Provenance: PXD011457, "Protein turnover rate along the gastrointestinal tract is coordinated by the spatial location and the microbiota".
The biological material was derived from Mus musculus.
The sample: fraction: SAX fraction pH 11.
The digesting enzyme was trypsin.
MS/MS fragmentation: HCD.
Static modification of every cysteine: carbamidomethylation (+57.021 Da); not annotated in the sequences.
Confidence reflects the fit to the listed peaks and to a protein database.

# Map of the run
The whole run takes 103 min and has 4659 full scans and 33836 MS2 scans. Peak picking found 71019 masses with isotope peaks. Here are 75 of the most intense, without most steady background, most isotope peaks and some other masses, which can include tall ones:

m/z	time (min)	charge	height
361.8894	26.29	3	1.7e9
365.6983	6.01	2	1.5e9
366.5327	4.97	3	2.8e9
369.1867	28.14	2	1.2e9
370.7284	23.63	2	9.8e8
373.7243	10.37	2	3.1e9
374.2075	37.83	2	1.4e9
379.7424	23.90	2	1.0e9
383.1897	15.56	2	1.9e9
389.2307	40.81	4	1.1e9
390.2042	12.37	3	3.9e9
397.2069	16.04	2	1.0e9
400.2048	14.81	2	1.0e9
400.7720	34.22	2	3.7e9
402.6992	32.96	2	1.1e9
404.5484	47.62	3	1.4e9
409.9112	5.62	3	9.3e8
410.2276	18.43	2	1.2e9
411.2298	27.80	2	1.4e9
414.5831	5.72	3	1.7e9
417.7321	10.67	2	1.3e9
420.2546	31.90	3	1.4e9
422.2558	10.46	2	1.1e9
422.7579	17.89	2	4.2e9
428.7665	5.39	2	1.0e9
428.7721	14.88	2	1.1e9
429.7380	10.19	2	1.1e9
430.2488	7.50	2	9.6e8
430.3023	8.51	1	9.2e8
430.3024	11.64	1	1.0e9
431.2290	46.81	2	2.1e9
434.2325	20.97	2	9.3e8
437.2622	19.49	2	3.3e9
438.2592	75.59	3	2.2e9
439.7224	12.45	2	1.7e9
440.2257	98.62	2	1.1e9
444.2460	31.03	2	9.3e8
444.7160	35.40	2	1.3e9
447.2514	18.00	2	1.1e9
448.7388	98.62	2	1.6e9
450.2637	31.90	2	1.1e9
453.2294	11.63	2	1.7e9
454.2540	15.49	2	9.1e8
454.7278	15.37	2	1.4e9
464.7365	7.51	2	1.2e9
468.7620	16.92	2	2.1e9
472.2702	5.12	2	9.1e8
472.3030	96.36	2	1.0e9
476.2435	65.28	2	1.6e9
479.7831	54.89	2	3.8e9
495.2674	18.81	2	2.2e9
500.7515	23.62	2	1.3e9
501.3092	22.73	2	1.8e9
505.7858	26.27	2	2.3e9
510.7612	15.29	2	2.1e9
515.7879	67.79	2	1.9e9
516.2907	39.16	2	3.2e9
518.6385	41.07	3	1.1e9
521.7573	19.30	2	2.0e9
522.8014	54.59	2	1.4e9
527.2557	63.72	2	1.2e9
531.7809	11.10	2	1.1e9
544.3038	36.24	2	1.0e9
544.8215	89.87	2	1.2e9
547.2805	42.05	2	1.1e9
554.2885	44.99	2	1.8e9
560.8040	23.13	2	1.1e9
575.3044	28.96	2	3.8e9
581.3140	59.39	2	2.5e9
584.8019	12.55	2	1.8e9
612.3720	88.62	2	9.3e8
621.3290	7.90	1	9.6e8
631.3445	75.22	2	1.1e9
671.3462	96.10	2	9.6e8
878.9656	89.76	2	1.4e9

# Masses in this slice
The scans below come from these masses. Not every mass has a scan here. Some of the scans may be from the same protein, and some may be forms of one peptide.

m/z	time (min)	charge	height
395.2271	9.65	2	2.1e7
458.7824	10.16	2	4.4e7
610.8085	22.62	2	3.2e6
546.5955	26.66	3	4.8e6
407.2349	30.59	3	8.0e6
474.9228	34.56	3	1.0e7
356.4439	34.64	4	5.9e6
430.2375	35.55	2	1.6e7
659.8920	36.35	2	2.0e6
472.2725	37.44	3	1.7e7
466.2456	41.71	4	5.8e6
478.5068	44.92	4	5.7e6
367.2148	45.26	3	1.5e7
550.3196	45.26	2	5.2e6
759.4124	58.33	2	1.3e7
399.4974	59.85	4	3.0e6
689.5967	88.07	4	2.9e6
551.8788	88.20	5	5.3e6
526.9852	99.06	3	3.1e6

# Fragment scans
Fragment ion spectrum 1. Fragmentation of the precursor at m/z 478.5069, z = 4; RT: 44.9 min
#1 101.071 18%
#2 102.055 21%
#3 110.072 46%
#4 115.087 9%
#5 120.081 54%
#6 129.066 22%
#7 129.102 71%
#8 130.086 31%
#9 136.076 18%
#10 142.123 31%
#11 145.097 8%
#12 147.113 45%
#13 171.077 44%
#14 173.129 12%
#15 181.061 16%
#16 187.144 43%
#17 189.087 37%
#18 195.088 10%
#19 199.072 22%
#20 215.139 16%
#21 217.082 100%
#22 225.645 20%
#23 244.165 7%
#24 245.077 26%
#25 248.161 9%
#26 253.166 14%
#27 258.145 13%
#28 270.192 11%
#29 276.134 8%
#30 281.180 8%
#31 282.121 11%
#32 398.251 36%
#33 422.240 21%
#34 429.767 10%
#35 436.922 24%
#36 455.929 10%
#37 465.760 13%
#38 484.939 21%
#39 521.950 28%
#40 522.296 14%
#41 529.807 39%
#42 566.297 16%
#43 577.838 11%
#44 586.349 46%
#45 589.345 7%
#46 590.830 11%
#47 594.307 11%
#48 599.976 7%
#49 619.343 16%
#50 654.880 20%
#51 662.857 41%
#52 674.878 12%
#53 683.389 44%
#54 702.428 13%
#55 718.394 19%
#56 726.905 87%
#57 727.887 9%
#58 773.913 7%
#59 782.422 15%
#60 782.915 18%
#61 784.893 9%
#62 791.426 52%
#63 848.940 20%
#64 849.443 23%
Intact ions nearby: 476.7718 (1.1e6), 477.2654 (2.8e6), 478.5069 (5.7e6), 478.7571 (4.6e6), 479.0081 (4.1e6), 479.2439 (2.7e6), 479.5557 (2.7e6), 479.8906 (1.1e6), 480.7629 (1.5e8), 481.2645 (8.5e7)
Ranked matches:
  ITDESGHLAERALNRTK [0.99]
From: YLP motif-containing protein 1 (Ylpm1, D3YWX2)
Fragment matches:
y1: 147.113
y2: 248.161
y6: 702.428
y7++: 429.767
y9++: 529.807
y10++: 586.349
y11++: 654.880
y11+++: 436.922
y12++: 683.389
y12+++: 455.929
y13++: 726.905
y13+++: 484.939
y14++: 791.426
y15++: 848.940
y15+++: 566.297
y16+++: 599.976
b2: 215.139
y1-H2O: 129.102
y1-NH3: 130.086
y10-NH3++: 577.838
y12-NH3++: 674.878
y13-NH3++: 718.394
y14-H2O++: 782.422
y14-NH3++: 782.915
a2: 187.144
int(TD-CO): 189.087
int(GH): 195.088
int(TD-H2O): 199.072
int(TD): 217.082
int(DE): 245.077
int(SGH): 282.121
Imm-E: 102.055
Imm-H: 110.072
y15++ M+1: 849.443

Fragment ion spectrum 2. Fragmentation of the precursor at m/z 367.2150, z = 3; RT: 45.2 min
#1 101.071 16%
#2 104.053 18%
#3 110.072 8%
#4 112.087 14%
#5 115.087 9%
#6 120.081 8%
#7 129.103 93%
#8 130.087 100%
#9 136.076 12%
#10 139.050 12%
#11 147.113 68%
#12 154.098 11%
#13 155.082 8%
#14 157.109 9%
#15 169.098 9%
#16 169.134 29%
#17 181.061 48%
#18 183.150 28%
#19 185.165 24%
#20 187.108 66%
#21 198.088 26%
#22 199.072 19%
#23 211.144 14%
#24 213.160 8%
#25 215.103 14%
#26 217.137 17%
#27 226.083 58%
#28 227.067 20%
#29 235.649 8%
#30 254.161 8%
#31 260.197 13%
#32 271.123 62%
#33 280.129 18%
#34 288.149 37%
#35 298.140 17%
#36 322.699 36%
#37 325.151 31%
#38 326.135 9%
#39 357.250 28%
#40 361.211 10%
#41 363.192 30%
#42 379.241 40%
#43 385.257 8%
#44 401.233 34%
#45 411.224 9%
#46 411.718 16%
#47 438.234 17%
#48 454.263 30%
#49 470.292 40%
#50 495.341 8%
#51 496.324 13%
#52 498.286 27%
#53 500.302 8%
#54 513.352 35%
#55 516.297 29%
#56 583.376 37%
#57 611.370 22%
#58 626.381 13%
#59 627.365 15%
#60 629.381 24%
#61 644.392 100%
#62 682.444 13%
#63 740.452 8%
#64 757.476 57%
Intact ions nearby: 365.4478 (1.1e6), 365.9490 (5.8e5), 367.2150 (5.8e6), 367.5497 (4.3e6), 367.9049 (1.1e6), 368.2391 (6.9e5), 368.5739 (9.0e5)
Ranked matches:
  QDVLMRPLK [0.99]
From: Tight junction protein ZO-3 (Tjp3, Q9QXY1)
Fragment matches:
y1: 147.113
y2: 260.197
y3: 357.250
y4: 513.352
y5: 644.392
y5++: 322.699
y6: 757.476
y6++: 379.241
y1-H2O: 129.103
y1-NH3: 130.087
y4-H2O: 495.341
y4-NH3: 496.324
y5-NH3: 627.365
y6-NH3: 740.452
b2-H2O: 226.083
b2-NH3: 227.067
b3-H2O: 325.151
b3-NH3: 326.135
b4-H2O: 438.234
b6-H2O++: 363.192
b7-H2O++: 411.718
a1: 101.071
precursor-H2O+++: 361.211
int(PL-CO): 183.150
int(VL-CO): 185.165
int(DV-CO): 187.108
int(PL): 211.144
int(VL): 213.160
int(DV): 215.103
int(RP): 254.161
int(MR): 288.149
int(LMR): 401.233
int(LMRP): 498.286
int(VLMR): 500.302
Imm-M: 104.053
Imm-R-NH3: 112.087

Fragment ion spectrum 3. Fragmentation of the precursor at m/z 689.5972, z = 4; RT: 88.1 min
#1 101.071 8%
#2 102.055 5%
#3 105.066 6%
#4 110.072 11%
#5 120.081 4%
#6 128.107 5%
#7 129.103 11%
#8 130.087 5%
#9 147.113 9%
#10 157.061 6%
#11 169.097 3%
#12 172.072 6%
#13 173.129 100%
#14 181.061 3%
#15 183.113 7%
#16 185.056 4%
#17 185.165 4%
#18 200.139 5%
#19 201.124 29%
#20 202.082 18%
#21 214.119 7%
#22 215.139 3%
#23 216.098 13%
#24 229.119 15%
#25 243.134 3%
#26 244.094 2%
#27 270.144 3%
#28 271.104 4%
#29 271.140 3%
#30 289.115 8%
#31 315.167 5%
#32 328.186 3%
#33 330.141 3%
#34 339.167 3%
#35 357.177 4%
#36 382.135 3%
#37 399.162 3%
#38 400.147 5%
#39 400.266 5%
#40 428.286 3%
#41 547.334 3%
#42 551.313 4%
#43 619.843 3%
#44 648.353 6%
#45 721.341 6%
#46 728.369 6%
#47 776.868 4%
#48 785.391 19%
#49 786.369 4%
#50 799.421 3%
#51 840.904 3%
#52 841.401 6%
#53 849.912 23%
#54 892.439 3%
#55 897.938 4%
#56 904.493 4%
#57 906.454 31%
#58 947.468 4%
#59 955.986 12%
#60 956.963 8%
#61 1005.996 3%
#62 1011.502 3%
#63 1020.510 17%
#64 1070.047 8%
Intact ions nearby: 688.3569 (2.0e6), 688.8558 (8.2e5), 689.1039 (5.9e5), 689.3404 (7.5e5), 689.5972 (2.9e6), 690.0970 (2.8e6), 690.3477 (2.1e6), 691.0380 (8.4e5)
Ranked matches:
  SISNSQVEVLENCGHSVVMERPRK [0.99]
From: Monoacylglycerol lipase ABHD6 (Abhd6, Q8R2Y0)
Fragment matches:
y1: 147.113
y3: 400.266
y9++: 551.313
y10++: 619.843
y11++: 648.353
y12++: 728.369
y13++: 785.391
y14++: 849.912
y15++: 906.454
y16++: 955.986
y17++: 1020.510
y18++: 1070.047
b2: 201.124
y1-H2O: 129.103
y1-NH3: 130.087
y6-NH3: 799.421
y14-H2O++: 840.904
y14-NH3++: 841.401
y15-NH3++: 897.938
y16-NH3++: 947.468
y17-H2O++: 1011.502
b2-H2O: 183.113
b3-H2O: 270.144
a2: 173.129
int(SN): 202.082
int(LE-CO): 215.139
int(SQ): 216.098
int(VE): 229.119
int(LE): 243.134
int(EN): 244.094
int(SNS-H2O): 271.104
int(SNS): 289.115
int(ISN): 315.167
int(VEV): 328.186
int(NSQ): 330.141
int(QVE-H2O): 339.167
int(QVE): 357.177
Imm-Q: 101.071
Imm-E: 102.055
Imm-H: 110.072

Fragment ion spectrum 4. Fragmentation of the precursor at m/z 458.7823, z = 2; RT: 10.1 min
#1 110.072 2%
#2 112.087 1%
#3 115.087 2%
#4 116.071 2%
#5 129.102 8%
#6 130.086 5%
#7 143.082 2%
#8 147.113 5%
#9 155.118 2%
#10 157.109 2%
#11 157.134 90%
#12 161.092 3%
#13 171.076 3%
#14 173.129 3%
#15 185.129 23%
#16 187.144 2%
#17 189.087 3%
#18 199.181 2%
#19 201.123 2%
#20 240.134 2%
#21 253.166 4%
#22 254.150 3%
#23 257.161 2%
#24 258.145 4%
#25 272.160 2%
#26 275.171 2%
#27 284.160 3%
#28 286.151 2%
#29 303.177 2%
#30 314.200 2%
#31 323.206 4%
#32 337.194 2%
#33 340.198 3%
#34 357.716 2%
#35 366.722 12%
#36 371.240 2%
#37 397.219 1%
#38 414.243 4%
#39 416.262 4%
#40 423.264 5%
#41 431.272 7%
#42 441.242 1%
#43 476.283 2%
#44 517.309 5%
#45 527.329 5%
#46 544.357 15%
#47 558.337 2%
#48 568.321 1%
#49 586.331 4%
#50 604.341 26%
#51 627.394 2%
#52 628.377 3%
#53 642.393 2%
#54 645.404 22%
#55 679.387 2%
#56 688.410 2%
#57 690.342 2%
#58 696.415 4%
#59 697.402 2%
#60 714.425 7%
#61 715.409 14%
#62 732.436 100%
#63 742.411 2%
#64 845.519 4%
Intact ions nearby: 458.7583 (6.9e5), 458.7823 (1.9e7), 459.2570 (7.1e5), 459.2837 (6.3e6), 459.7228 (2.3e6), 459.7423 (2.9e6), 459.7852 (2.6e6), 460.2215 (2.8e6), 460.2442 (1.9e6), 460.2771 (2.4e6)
Ranked matches:
  ALSTLRQK [0.99]
From: Eukaryotic translation initiation factor 3 subunit C (Eif3c, Q8R1B4)
Fragment matches:
y1: 147.113
y2: 275.171
y3: 431.272
y4: 544.357
y5: 645.404
y5++: 323.206
y6: 732.436
y6++: 366.722
y7: 845.519
y7++: 423.264
b2: 185.129
b3: 272.160
b6: 642.393
y1-H2O: 129.102
y1-NH3: 130.086
y2-H2O: 257.161
y2-NH3: 258.145
y3-NH3: 414.243
y4-NH3: 527.329
y5-H2O: 627.394
y5-NH3: 628.377
y5-H2O++: 314.200
y6-H2O: 714.425
y6-NH3: 715.409
y6-H2O++: 357.716
b3-H2O: 254.150
a2: 157.134
int(ST-CO): 161.092
int(ST-H2O): 171.076
int(LS-CO): 173.129
int(ST): 189.087
int(LS): 201.123
int(TLR): 371.240
Imm-R-NH3: 112.087

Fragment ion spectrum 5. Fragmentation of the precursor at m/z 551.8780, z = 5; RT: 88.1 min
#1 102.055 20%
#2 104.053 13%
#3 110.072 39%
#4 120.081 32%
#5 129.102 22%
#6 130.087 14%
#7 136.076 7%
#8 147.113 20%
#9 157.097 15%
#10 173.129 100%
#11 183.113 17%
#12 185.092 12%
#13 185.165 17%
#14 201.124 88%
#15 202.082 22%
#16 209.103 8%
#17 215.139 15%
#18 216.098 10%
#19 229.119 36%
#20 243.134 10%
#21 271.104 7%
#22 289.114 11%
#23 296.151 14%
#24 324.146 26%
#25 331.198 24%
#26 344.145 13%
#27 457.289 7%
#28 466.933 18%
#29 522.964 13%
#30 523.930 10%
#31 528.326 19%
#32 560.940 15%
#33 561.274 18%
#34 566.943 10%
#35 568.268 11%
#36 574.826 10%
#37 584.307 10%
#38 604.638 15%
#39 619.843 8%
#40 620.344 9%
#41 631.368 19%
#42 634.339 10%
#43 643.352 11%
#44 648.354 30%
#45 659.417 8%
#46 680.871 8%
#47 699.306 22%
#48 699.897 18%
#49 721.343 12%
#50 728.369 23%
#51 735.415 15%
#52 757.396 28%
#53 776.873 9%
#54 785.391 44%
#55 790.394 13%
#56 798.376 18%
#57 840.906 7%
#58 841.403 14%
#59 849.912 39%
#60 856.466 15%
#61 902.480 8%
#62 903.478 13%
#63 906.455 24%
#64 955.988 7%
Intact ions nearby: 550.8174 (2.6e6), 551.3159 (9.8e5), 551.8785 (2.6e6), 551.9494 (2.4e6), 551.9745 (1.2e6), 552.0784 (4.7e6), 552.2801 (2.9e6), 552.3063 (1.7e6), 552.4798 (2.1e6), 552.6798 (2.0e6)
The same neutral mass as scan 3, at another charge and at about the same time. Recurring here: scan 3's y1, y10++, y11++, y12++, y13++, y14++, y15++ and y16++.
Ranked matches:
  SISNSQVEVLENCGHSVVMERPRK [0.90]
From: Monoacylglycerol lipase ABHD6 (Abhd6, Q8R2Y0)
Fragment matches:
y1: 147.113
y10++: 619.843
y11++: 648.354
y12++: 728.369
y13++: 785.391
y13+++: 523.930
y14++: 849.912
y14+++: 566.943
y15++: 906.455
y15+++: 604.638
y16++: 955.988
b2: 201.124
y1-H2O: 129.102
y1-NH3: 130.087
y13-NH3++: 776.873
y14-H2O++: 840.906
y14-NH3++: 841.403
b2-H2O: 183.113
a2: 173.129
int(SN): 202.082
int(LE-CO): 215.139
int(SQ): 216.098
int(VE): 229.119
int(LE): 243.134
int(SNS-H2O): 271.104
int(SNS): 289.114
Imm-E: 102.055
Imm-M: 104.053
Imm-H: 110.072
y10++ M+1: 620.344
Likely co-fragmented peptide: HWPFMVVNDAGRPK/3 at m/z 551.95, with b2 324.146, y4 457.289, y5 528.326, b4 568.268, y6 643.352, b5 699.306, y7 757.396, b6 798.376, y8 856.466

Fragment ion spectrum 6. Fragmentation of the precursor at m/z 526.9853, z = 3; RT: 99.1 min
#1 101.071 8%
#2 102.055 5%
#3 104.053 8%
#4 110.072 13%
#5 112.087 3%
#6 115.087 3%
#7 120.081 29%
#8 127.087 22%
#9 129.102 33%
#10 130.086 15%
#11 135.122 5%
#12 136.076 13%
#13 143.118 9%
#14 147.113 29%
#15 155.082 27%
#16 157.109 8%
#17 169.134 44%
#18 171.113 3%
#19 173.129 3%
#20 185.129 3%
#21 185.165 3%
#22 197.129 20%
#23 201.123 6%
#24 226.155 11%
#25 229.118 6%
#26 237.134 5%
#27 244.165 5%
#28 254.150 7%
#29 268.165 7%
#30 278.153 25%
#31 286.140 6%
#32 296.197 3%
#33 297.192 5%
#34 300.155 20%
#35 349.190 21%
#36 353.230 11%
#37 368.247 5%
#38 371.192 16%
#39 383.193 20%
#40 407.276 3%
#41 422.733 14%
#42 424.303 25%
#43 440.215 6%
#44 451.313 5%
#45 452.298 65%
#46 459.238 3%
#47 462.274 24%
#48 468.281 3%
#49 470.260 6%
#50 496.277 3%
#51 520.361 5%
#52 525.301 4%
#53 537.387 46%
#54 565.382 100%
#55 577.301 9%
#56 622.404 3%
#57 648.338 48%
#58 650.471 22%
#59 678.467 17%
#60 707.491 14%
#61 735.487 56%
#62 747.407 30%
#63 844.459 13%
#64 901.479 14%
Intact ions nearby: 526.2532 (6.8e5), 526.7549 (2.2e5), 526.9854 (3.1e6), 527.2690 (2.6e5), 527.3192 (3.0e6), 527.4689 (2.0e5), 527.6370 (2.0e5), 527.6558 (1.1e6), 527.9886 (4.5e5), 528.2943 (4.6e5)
Ranked matches:
  RPVVILGPVADIAMK [0.99]
From: Tight junction protein ZO-3 (Tjp3, Q9QXY1)
Fragment matches:
y1: 147.113
y2: 278.153
y3: 349.190
y4: 462.274
y5: 577.301
y6: 648.338
y7: 747.407
y8: 844.459
y8++: 422.733
y9: 901.479
b3: 353.230
b4: 452.298
b5: 565.382
b6: 678.467
b7: 735.487
b7++: 368.247
y1-H2O: 129.102
y1-NH3: 130.086
b2-NH3: 237.134
a4: 424.303
a5: 537.387
a6: 650.471
a7: 707.491
int(GP-CO): 127.087
int(LG-CO): 143.118
int(GP): 155.082
int(PV-CO): 169.134
int(LG): 171.113
int(IA): 185.129
int(PV): 197.129
int(DI-CO): 201.123
int(DI): 229.118
int(GPV): 254.150
int(LGP): 268.165
int(VAD): 286.140
int(PVV): 296.197
int(ADI): 300.155
int(ADIA): 371.192
int(PVAD): 383.193
int(PVADI): 496.277
Imm-M: 104.053
Imm-R-NH3: 112.087

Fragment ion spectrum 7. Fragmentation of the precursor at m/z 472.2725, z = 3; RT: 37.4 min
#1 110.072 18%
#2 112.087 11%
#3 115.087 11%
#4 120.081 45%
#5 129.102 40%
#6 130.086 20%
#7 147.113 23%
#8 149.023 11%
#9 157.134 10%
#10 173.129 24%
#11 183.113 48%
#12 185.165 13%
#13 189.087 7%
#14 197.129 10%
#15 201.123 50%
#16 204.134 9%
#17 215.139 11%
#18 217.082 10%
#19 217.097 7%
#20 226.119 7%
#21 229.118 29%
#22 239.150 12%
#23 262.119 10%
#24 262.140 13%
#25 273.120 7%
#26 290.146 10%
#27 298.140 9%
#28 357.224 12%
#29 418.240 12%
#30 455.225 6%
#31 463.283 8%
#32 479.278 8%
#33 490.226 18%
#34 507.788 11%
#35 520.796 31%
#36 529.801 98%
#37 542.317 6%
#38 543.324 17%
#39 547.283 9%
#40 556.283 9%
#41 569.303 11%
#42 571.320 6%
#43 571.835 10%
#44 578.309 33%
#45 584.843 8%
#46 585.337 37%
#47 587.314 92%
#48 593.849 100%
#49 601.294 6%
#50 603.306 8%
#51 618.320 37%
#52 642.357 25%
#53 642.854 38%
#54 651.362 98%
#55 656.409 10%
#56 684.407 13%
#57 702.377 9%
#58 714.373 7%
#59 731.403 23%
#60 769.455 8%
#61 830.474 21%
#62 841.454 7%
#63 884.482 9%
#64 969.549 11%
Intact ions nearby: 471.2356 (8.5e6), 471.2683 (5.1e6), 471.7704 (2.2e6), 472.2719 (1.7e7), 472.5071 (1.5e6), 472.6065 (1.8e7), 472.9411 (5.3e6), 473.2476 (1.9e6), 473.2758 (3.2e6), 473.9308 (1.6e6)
Ranked matches:
  LDTVRVIAERDK [0.99]
From: Tight junction protein ZO-3 (Tjp3, Q9QXY1)
Fragment matches:
y1: 147.113
y2: 262.140
y3: 418.240
y4: 547.283
y5: 618.320
y6: 731.403
y7: 830.474
y9++: 543.324
y10++: 593.849
y11++: 651.362
b2: 229.118
b5: 585.337
b6: 684.407
y1-H2O: 129.102
y1-NH3: 130.086
y5-NH3: 601.294
y6-NH3: 714.373
y8-NH3: 969.549
y10-H2O++: 584.843
y11-H2O++: 642.357
y11-NH3++: 642.854
a2: 201.123
a6: 656.409
int(DT-CO): 189.087
int(DT): 217.082
int(TVR): 357.224
Imm-R-NH3: 112.087

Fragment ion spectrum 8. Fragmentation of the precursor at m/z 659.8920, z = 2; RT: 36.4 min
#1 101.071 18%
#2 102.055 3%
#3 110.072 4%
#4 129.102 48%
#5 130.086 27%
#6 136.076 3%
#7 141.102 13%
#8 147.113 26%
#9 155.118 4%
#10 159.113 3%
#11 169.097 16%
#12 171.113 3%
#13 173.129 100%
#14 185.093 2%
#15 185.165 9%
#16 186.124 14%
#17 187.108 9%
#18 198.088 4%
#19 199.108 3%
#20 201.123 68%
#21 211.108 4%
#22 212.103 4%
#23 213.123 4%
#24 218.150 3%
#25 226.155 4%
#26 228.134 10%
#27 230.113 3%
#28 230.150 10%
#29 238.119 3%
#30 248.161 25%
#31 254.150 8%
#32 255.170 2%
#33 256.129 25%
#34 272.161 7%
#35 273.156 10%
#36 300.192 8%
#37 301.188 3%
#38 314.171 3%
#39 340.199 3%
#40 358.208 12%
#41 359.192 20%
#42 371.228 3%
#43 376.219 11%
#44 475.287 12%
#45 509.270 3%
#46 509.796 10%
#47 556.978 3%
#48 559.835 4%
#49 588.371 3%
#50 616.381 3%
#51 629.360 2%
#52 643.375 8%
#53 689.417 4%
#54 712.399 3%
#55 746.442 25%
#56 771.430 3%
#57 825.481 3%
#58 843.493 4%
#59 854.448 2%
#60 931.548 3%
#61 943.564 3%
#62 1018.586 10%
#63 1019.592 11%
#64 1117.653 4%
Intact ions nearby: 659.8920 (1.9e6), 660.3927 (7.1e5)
Ranked matches: unknown

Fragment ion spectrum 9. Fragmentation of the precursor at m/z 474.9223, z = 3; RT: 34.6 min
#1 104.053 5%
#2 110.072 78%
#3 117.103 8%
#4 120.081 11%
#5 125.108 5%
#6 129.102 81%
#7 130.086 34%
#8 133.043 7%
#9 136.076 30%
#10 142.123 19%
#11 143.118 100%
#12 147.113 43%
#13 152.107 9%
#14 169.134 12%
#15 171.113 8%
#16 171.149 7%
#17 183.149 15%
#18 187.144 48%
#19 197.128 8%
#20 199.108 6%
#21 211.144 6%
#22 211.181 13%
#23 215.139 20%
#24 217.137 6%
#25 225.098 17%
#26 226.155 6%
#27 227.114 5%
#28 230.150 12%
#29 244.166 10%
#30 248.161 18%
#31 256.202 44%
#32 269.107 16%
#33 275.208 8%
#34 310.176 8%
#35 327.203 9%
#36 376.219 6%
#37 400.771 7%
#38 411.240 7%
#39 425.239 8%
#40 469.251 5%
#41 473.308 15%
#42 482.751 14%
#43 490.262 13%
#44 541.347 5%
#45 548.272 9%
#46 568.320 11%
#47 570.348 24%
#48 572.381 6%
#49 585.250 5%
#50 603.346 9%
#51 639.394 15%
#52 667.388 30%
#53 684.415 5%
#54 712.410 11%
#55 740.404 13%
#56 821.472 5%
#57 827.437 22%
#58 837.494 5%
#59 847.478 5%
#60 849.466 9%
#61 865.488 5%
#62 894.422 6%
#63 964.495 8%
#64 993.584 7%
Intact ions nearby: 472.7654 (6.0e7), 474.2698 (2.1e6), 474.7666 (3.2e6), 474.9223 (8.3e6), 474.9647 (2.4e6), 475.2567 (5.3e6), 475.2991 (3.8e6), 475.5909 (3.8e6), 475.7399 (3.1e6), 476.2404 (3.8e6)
Ranked matches:
  LTIMHSHINGATK [0.99]
From: E3 ubiquitin/ISG15 ligase TRIM25 (Trim25, Q61510)
Fragment matches:
y1: 147.113
y2: 248.161
y4: 376.219
y5: 490.262
y6: 603.346
y7: 740.404
y8: 827.437
y9: 964.495
y9++: 482.751
y10++: 548.272
b2: 215.139
y1-H2O: 129.102
y1-NH3: 130.086
y2-H2O: 230.150
b2-H2O: 197.128
a2: 187.144
precursor-NH3+++: 469.251
Imm-M: 104.053
Imm-H: 110.072

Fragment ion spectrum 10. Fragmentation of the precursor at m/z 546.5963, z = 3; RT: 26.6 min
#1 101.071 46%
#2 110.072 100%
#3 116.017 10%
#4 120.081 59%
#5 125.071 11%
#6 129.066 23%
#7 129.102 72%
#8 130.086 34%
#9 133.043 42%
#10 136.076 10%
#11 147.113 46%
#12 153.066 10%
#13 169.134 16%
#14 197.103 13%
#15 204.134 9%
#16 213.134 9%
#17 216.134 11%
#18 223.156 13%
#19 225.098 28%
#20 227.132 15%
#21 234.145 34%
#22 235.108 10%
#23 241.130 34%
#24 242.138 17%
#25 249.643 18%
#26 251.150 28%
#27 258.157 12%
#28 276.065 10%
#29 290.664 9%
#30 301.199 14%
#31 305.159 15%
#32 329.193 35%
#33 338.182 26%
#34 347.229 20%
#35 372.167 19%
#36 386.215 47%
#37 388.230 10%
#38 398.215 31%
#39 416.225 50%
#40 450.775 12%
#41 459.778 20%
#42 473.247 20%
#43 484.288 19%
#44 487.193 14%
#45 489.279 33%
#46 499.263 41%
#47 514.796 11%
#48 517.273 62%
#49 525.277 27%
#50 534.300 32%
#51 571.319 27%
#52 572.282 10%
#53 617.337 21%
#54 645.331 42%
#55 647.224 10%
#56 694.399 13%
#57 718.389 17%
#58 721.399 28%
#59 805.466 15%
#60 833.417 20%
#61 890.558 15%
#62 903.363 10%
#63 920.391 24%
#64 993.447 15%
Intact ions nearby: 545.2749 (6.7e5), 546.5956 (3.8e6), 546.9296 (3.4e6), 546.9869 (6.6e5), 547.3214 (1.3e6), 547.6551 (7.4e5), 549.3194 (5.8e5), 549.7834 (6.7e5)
Ranked matches:
  RTASTQCDFSHLSK [0.99]
From: Interleukin-10 receptor subunit beta (Il10rb, Q61190)
Fragment matches:
y1: 147.113
y2: 234.145
y3: 347.229
y4: 484.288
y5: 571.319
y6: 718.389
y7: 833.417
y8: 993.447
b2: 258.157
b3: 329.193
b4: 416.225
b5: 517.273
b6: 645.331
b8: 920.391
y1-H2O: 129.102
y1-NH3: 130.086
y2-H2O: 216.134
b2-NH3: 241.130
b4-H2O: 398.215
b5-H2O: 499.263
b8-NH3: 903.363
a3: 301.199
a4: 388.230
a5: 489.279
a6: 617.337
int(SH-CO): 197.103
int(HL-CO): 223.156
int(SH): 225.098
int(FS): 235.108
int(HL): 251.150
int(CD): 276.065
int(SHL): 338.182
int(FSH): 372.167
int(DFSH): 487.193
Imm-Q: 101.071
Imm-H: 110.072
Imm-F: 120.081
Imm-C(cam): 133.043
Likely co-fragmented peptide: RTQPPPKLPVGPSHK/3 at m/z 546.99, with b3 386.215, y5 525.277, y7 721.399, b7 805.466

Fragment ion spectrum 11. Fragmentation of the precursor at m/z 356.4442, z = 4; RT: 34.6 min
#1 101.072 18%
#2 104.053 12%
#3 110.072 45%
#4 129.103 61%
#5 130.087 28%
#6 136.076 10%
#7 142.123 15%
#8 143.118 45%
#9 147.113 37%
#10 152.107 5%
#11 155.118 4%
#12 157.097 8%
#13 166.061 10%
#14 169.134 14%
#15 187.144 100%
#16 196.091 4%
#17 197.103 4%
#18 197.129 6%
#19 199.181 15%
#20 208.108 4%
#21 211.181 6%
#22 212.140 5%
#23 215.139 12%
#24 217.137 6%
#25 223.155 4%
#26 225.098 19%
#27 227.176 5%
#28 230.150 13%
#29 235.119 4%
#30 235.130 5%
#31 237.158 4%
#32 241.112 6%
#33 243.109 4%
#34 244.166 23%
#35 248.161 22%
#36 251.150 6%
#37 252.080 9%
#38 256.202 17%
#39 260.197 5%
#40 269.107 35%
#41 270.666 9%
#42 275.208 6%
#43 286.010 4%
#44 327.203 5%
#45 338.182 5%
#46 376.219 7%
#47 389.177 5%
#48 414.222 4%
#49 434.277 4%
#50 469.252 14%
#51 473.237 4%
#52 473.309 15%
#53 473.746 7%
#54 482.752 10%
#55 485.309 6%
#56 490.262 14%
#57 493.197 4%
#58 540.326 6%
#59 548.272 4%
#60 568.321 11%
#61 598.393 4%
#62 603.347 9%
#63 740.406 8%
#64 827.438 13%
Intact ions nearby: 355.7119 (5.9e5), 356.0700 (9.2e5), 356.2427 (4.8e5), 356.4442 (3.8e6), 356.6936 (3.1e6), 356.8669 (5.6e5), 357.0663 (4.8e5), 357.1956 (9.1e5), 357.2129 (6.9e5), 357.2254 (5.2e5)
The same neutral mass as scan 9, in a different charge state and at about the same time. Recurring here: scan 9's y2, y4, y5, y6, y7, y8, y9++ and y10++.
Ranked matches:
  LTIMHSHINGATK [0.99]
From: E3 ubiquitin/ISG15 ligase TRIM25 (Trim25, Q61510)
Fragment matches:
y1: 147.113
y2: 248.161
y4: 376.219
y5: 490.262
y6: 603.347
y7: 740.406
y8: 827.438
y8++: 414.222
y9++: 482.752
y10++: 548.272
b2: 215.139
y1-H2O: 129.103
y1-NH3: 130.087
y2-H2O: 230.150
y5-NH3: 473.237
y9-H2O++: 473.746
b2-H2O: 197.129
a2: 187.144
int(HS-CO): 197.103
int(HI-CO): 223.155
int(HS): 225.098
int(MH-CO): 241.112
int(NGA): 243.109
int(HI): 251.150
int(MH): 269.107
int(SHI): 338.182
int(MHSH): 493.197
Imm-M: 104.053
Imm-H: 110.072

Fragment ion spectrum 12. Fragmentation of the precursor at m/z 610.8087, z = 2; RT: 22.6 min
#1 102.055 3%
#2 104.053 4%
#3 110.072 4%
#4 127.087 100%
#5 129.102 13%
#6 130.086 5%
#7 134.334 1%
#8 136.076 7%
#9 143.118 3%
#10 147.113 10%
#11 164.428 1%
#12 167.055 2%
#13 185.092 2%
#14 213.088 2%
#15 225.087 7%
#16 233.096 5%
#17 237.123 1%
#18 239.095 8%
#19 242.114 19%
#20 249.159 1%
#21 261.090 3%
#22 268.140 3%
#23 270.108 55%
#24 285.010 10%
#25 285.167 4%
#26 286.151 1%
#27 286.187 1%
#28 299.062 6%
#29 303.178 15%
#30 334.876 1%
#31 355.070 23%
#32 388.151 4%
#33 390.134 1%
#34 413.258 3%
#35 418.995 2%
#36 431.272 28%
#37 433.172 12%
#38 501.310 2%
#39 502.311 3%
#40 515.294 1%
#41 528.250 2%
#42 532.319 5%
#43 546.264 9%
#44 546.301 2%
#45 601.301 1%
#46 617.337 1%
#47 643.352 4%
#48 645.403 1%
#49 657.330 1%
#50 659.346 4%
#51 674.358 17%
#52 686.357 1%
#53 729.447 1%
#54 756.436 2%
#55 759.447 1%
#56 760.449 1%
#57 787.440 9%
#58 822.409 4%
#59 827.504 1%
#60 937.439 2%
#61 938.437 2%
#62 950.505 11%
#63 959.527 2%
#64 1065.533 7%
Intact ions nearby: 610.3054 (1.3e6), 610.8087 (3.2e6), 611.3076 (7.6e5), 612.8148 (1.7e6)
Ranked matches: unknown

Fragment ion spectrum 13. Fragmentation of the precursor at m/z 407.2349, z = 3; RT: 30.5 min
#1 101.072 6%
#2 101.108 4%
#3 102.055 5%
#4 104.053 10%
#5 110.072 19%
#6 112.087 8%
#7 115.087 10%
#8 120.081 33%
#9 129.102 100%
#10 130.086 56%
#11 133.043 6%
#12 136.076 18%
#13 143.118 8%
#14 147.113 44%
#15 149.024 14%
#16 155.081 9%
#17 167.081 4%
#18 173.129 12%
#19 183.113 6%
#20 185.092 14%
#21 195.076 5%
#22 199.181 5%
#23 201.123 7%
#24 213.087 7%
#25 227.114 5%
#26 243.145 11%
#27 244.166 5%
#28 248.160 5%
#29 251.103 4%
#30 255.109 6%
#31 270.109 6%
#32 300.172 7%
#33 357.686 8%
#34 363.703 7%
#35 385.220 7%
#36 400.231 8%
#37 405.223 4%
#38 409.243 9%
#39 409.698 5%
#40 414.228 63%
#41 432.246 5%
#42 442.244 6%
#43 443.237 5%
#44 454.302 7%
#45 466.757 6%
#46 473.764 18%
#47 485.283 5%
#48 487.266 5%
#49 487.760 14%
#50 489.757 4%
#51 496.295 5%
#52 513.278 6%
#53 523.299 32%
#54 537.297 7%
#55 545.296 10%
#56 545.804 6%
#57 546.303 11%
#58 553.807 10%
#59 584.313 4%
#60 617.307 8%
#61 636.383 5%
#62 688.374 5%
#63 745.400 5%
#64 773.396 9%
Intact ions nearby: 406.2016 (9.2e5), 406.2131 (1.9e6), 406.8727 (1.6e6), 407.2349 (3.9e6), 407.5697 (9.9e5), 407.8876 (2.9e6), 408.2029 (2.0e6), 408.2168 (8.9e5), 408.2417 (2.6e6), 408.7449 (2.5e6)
Ranked matches:
  LDRGAASRFVK [0.99]
From: Nuclear nucleic acid-binding protein C1D (C1d, O35473)
Fragment matches:
y1: 147.113
y5: 636.383
y9++: 496.295
y10++: 553.807
b3: 385.220
b4: 442.244
b5: 513.278
b6: 584.313
b8++: 414.228
b9++: 487.760
b10++: 537.297
y1-H2O: 129.102
y1-NH3: 130.086
y10-NH3++: 545.296
b8-H2O++: 405.223
a2: 201.123
a5: 485.283
Imm-K: 101.108
Imm-R-NH3: 112.087
Imm-F: 120.081

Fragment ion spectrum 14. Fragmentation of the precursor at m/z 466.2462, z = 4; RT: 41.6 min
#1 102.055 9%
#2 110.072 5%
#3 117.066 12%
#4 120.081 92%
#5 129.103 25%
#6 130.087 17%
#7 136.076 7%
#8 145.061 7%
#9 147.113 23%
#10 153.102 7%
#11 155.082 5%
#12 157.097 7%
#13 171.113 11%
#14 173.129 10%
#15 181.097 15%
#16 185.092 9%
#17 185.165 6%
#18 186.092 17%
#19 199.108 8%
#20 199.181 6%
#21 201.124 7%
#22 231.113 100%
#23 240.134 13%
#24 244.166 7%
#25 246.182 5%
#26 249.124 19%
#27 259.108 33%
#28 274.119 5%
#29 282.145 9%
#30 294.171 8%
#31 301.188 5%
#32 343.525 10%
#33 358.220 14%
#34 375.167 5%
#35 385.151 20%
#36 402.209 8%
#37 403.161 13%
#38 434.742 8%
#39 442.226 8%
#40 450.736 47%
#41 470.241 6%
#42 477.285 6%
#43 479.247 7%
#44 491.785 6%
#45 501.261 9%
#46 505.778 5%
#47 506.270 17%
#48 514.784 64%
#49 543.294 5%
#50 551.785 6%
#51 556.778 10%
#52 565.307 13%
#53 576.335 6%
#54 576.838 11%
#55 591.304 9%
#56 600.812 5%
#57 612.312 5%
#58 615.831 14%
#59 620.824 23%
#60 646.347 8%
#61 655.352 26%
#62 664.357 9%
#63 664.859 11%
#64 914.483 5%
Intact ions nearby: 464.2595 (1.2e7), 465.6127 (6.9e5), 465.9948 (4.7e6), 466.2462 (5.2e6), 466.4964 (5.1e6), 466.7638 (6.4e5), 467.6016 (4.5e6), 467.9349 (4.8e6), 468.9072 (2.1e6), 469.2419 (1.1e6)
Ranked matches:
  EFGSLPTTPSEQRQRK as its M+1 isotope [0.90]
From: Syntaxin-7 (Stx7, Q8BH40)
Fragment matches:
y1: 147.113
y5++: 358.220
y8++: 514.784
y8+++: 343.525
y9++: 565.307
y10++: 615.831
y11++: 664.357
y1-H2O: 129.103
y1-NH3: 130.087
y7-NH3: 914.483
y8-H2O++: 505.778
y8-NH3++: 506.270
y11-H2O++: 655.352
b2-H2O: 259.108
b4-H2O: 403.161
a1: 102.055
a2: 249.124
int(GS-CO): 117.066
int(GS): 145.061
int(PS-CO): 157.097
int(PT-CO): 171.113
int(SL-CO): 173.129
int(PT-H2O): 181.097
int(PS): 185.092
int(PT): 199.108
int(SL): 201.124
Imm-F: 120.081
y11++ M+1: 664.859

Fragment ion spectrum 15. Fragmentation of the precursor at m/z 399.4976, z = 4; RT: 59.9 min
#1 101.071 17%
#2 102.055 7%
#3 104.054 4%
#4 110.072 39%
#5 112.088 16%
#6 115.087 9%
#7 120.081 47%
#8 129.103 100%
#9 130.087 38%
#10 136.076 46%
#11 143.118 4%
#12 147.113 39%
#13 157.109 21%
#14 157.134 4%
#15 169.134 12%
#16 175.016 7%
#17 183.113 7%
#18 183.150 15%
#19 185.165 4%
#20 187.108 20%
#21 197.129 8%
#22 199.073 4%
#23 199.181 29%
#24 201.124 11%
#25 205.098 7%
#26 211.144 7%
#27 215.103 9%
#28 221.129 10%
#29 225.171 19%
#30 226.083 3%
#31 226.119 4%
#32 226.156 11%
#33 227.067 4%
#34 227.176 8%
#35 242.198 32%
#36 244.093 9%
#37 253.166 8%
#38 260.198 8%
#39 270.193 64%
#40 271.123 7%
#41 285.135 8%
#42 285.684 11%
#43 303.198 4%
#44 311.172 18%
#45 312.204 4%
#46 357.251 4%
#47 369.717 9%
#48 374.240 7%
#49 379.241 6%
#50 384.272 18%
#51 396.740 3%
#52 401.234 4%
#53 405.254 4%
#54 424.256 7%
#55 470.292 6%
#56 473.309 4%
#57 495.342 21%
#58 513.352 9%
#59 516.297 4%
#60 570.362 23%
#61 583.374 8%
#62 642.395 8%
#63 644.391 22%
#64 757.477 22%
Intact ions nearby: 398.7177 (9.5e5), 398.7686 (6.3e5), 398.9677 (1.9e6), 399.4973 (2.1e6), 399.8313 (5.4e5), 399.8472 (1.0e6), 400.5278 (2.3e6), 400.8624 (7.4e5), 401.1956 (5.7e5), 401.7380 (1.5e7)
Ranked matches:
  RLPKQDVLMRPLK as its M+1 isotope [0.99]
From: Tight junction protein ZO-3 (Tjp3, Q9QXY1)
Fragment matches:
y1: 147.113
y2: 260.198
y3: 357.251
y4: 513.352
y5: 644.391
y6: 757.477
y6++: 379.241
y6+++: 253.166
b2: 270.193
b4: 495.342
b5++: 312.204
b6++: 369.717
y1-H2O: 129.103
y1-NH3: 130.087
b5-H2O++: 303.198
a2: 242.198
int(LMR): 401.234
Imm-Q: 101.071
Imm-M: 104.054
Imm-R-NH3: 112.088

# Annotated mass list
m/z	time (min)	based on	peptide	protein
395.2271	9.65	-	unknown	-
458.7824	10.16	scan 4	ALSTLRQK	Eif3c
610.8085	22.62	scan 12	unknown	-
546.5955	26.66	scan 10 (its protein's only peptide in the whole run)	RTASTQCDFSHLSK	Il10rb (rests on one peptide)
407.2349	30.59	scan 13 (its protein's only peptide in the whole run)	LDRGAASRFVK	C1d (rests on one peptide)
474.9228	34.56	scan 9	LTIMHSHINGATK	Trim25
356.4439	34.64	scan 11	LTIMHSHINGATK	Trim25
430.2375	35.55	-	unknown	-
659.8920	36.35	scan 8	unknown	-
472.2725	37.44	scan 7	LDTVRVIAERDK	Tjp3
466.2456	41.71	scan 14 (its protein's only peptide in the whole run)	EFGSLPTTPSEQRQRK as its M+1 isotope	Stx7 (rests on one peptide)
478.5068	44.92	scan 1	ITDESGHLAERALNRTK	Ylpm1
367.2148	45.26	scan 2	QDVLMRPLK	Tjp3
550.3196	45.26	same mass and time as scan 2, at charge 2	QDVLMRPLK	Tjp3
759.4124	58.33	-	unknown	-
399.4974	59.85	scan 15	RLPKQDVLMRPLK as its M+1 isotope	Tjp3
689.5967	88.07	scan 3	SISNSQVEVLENCGHSVVMERPRK	Abhd6
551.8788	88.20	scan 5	SISNSQVEVLENCGHSVVMERPRK	Abhd6
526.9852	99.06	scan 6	RPVVILGPVADIAMK	Tjp3

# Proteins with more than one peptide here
- Scans 2, 6, 7 and 15: 4 peptides of Tight junction protein ZO-3 (Tjp3, Q9QXY1). These scans cover residues 174-186, 612-626 and 654-665 of its 905 residues.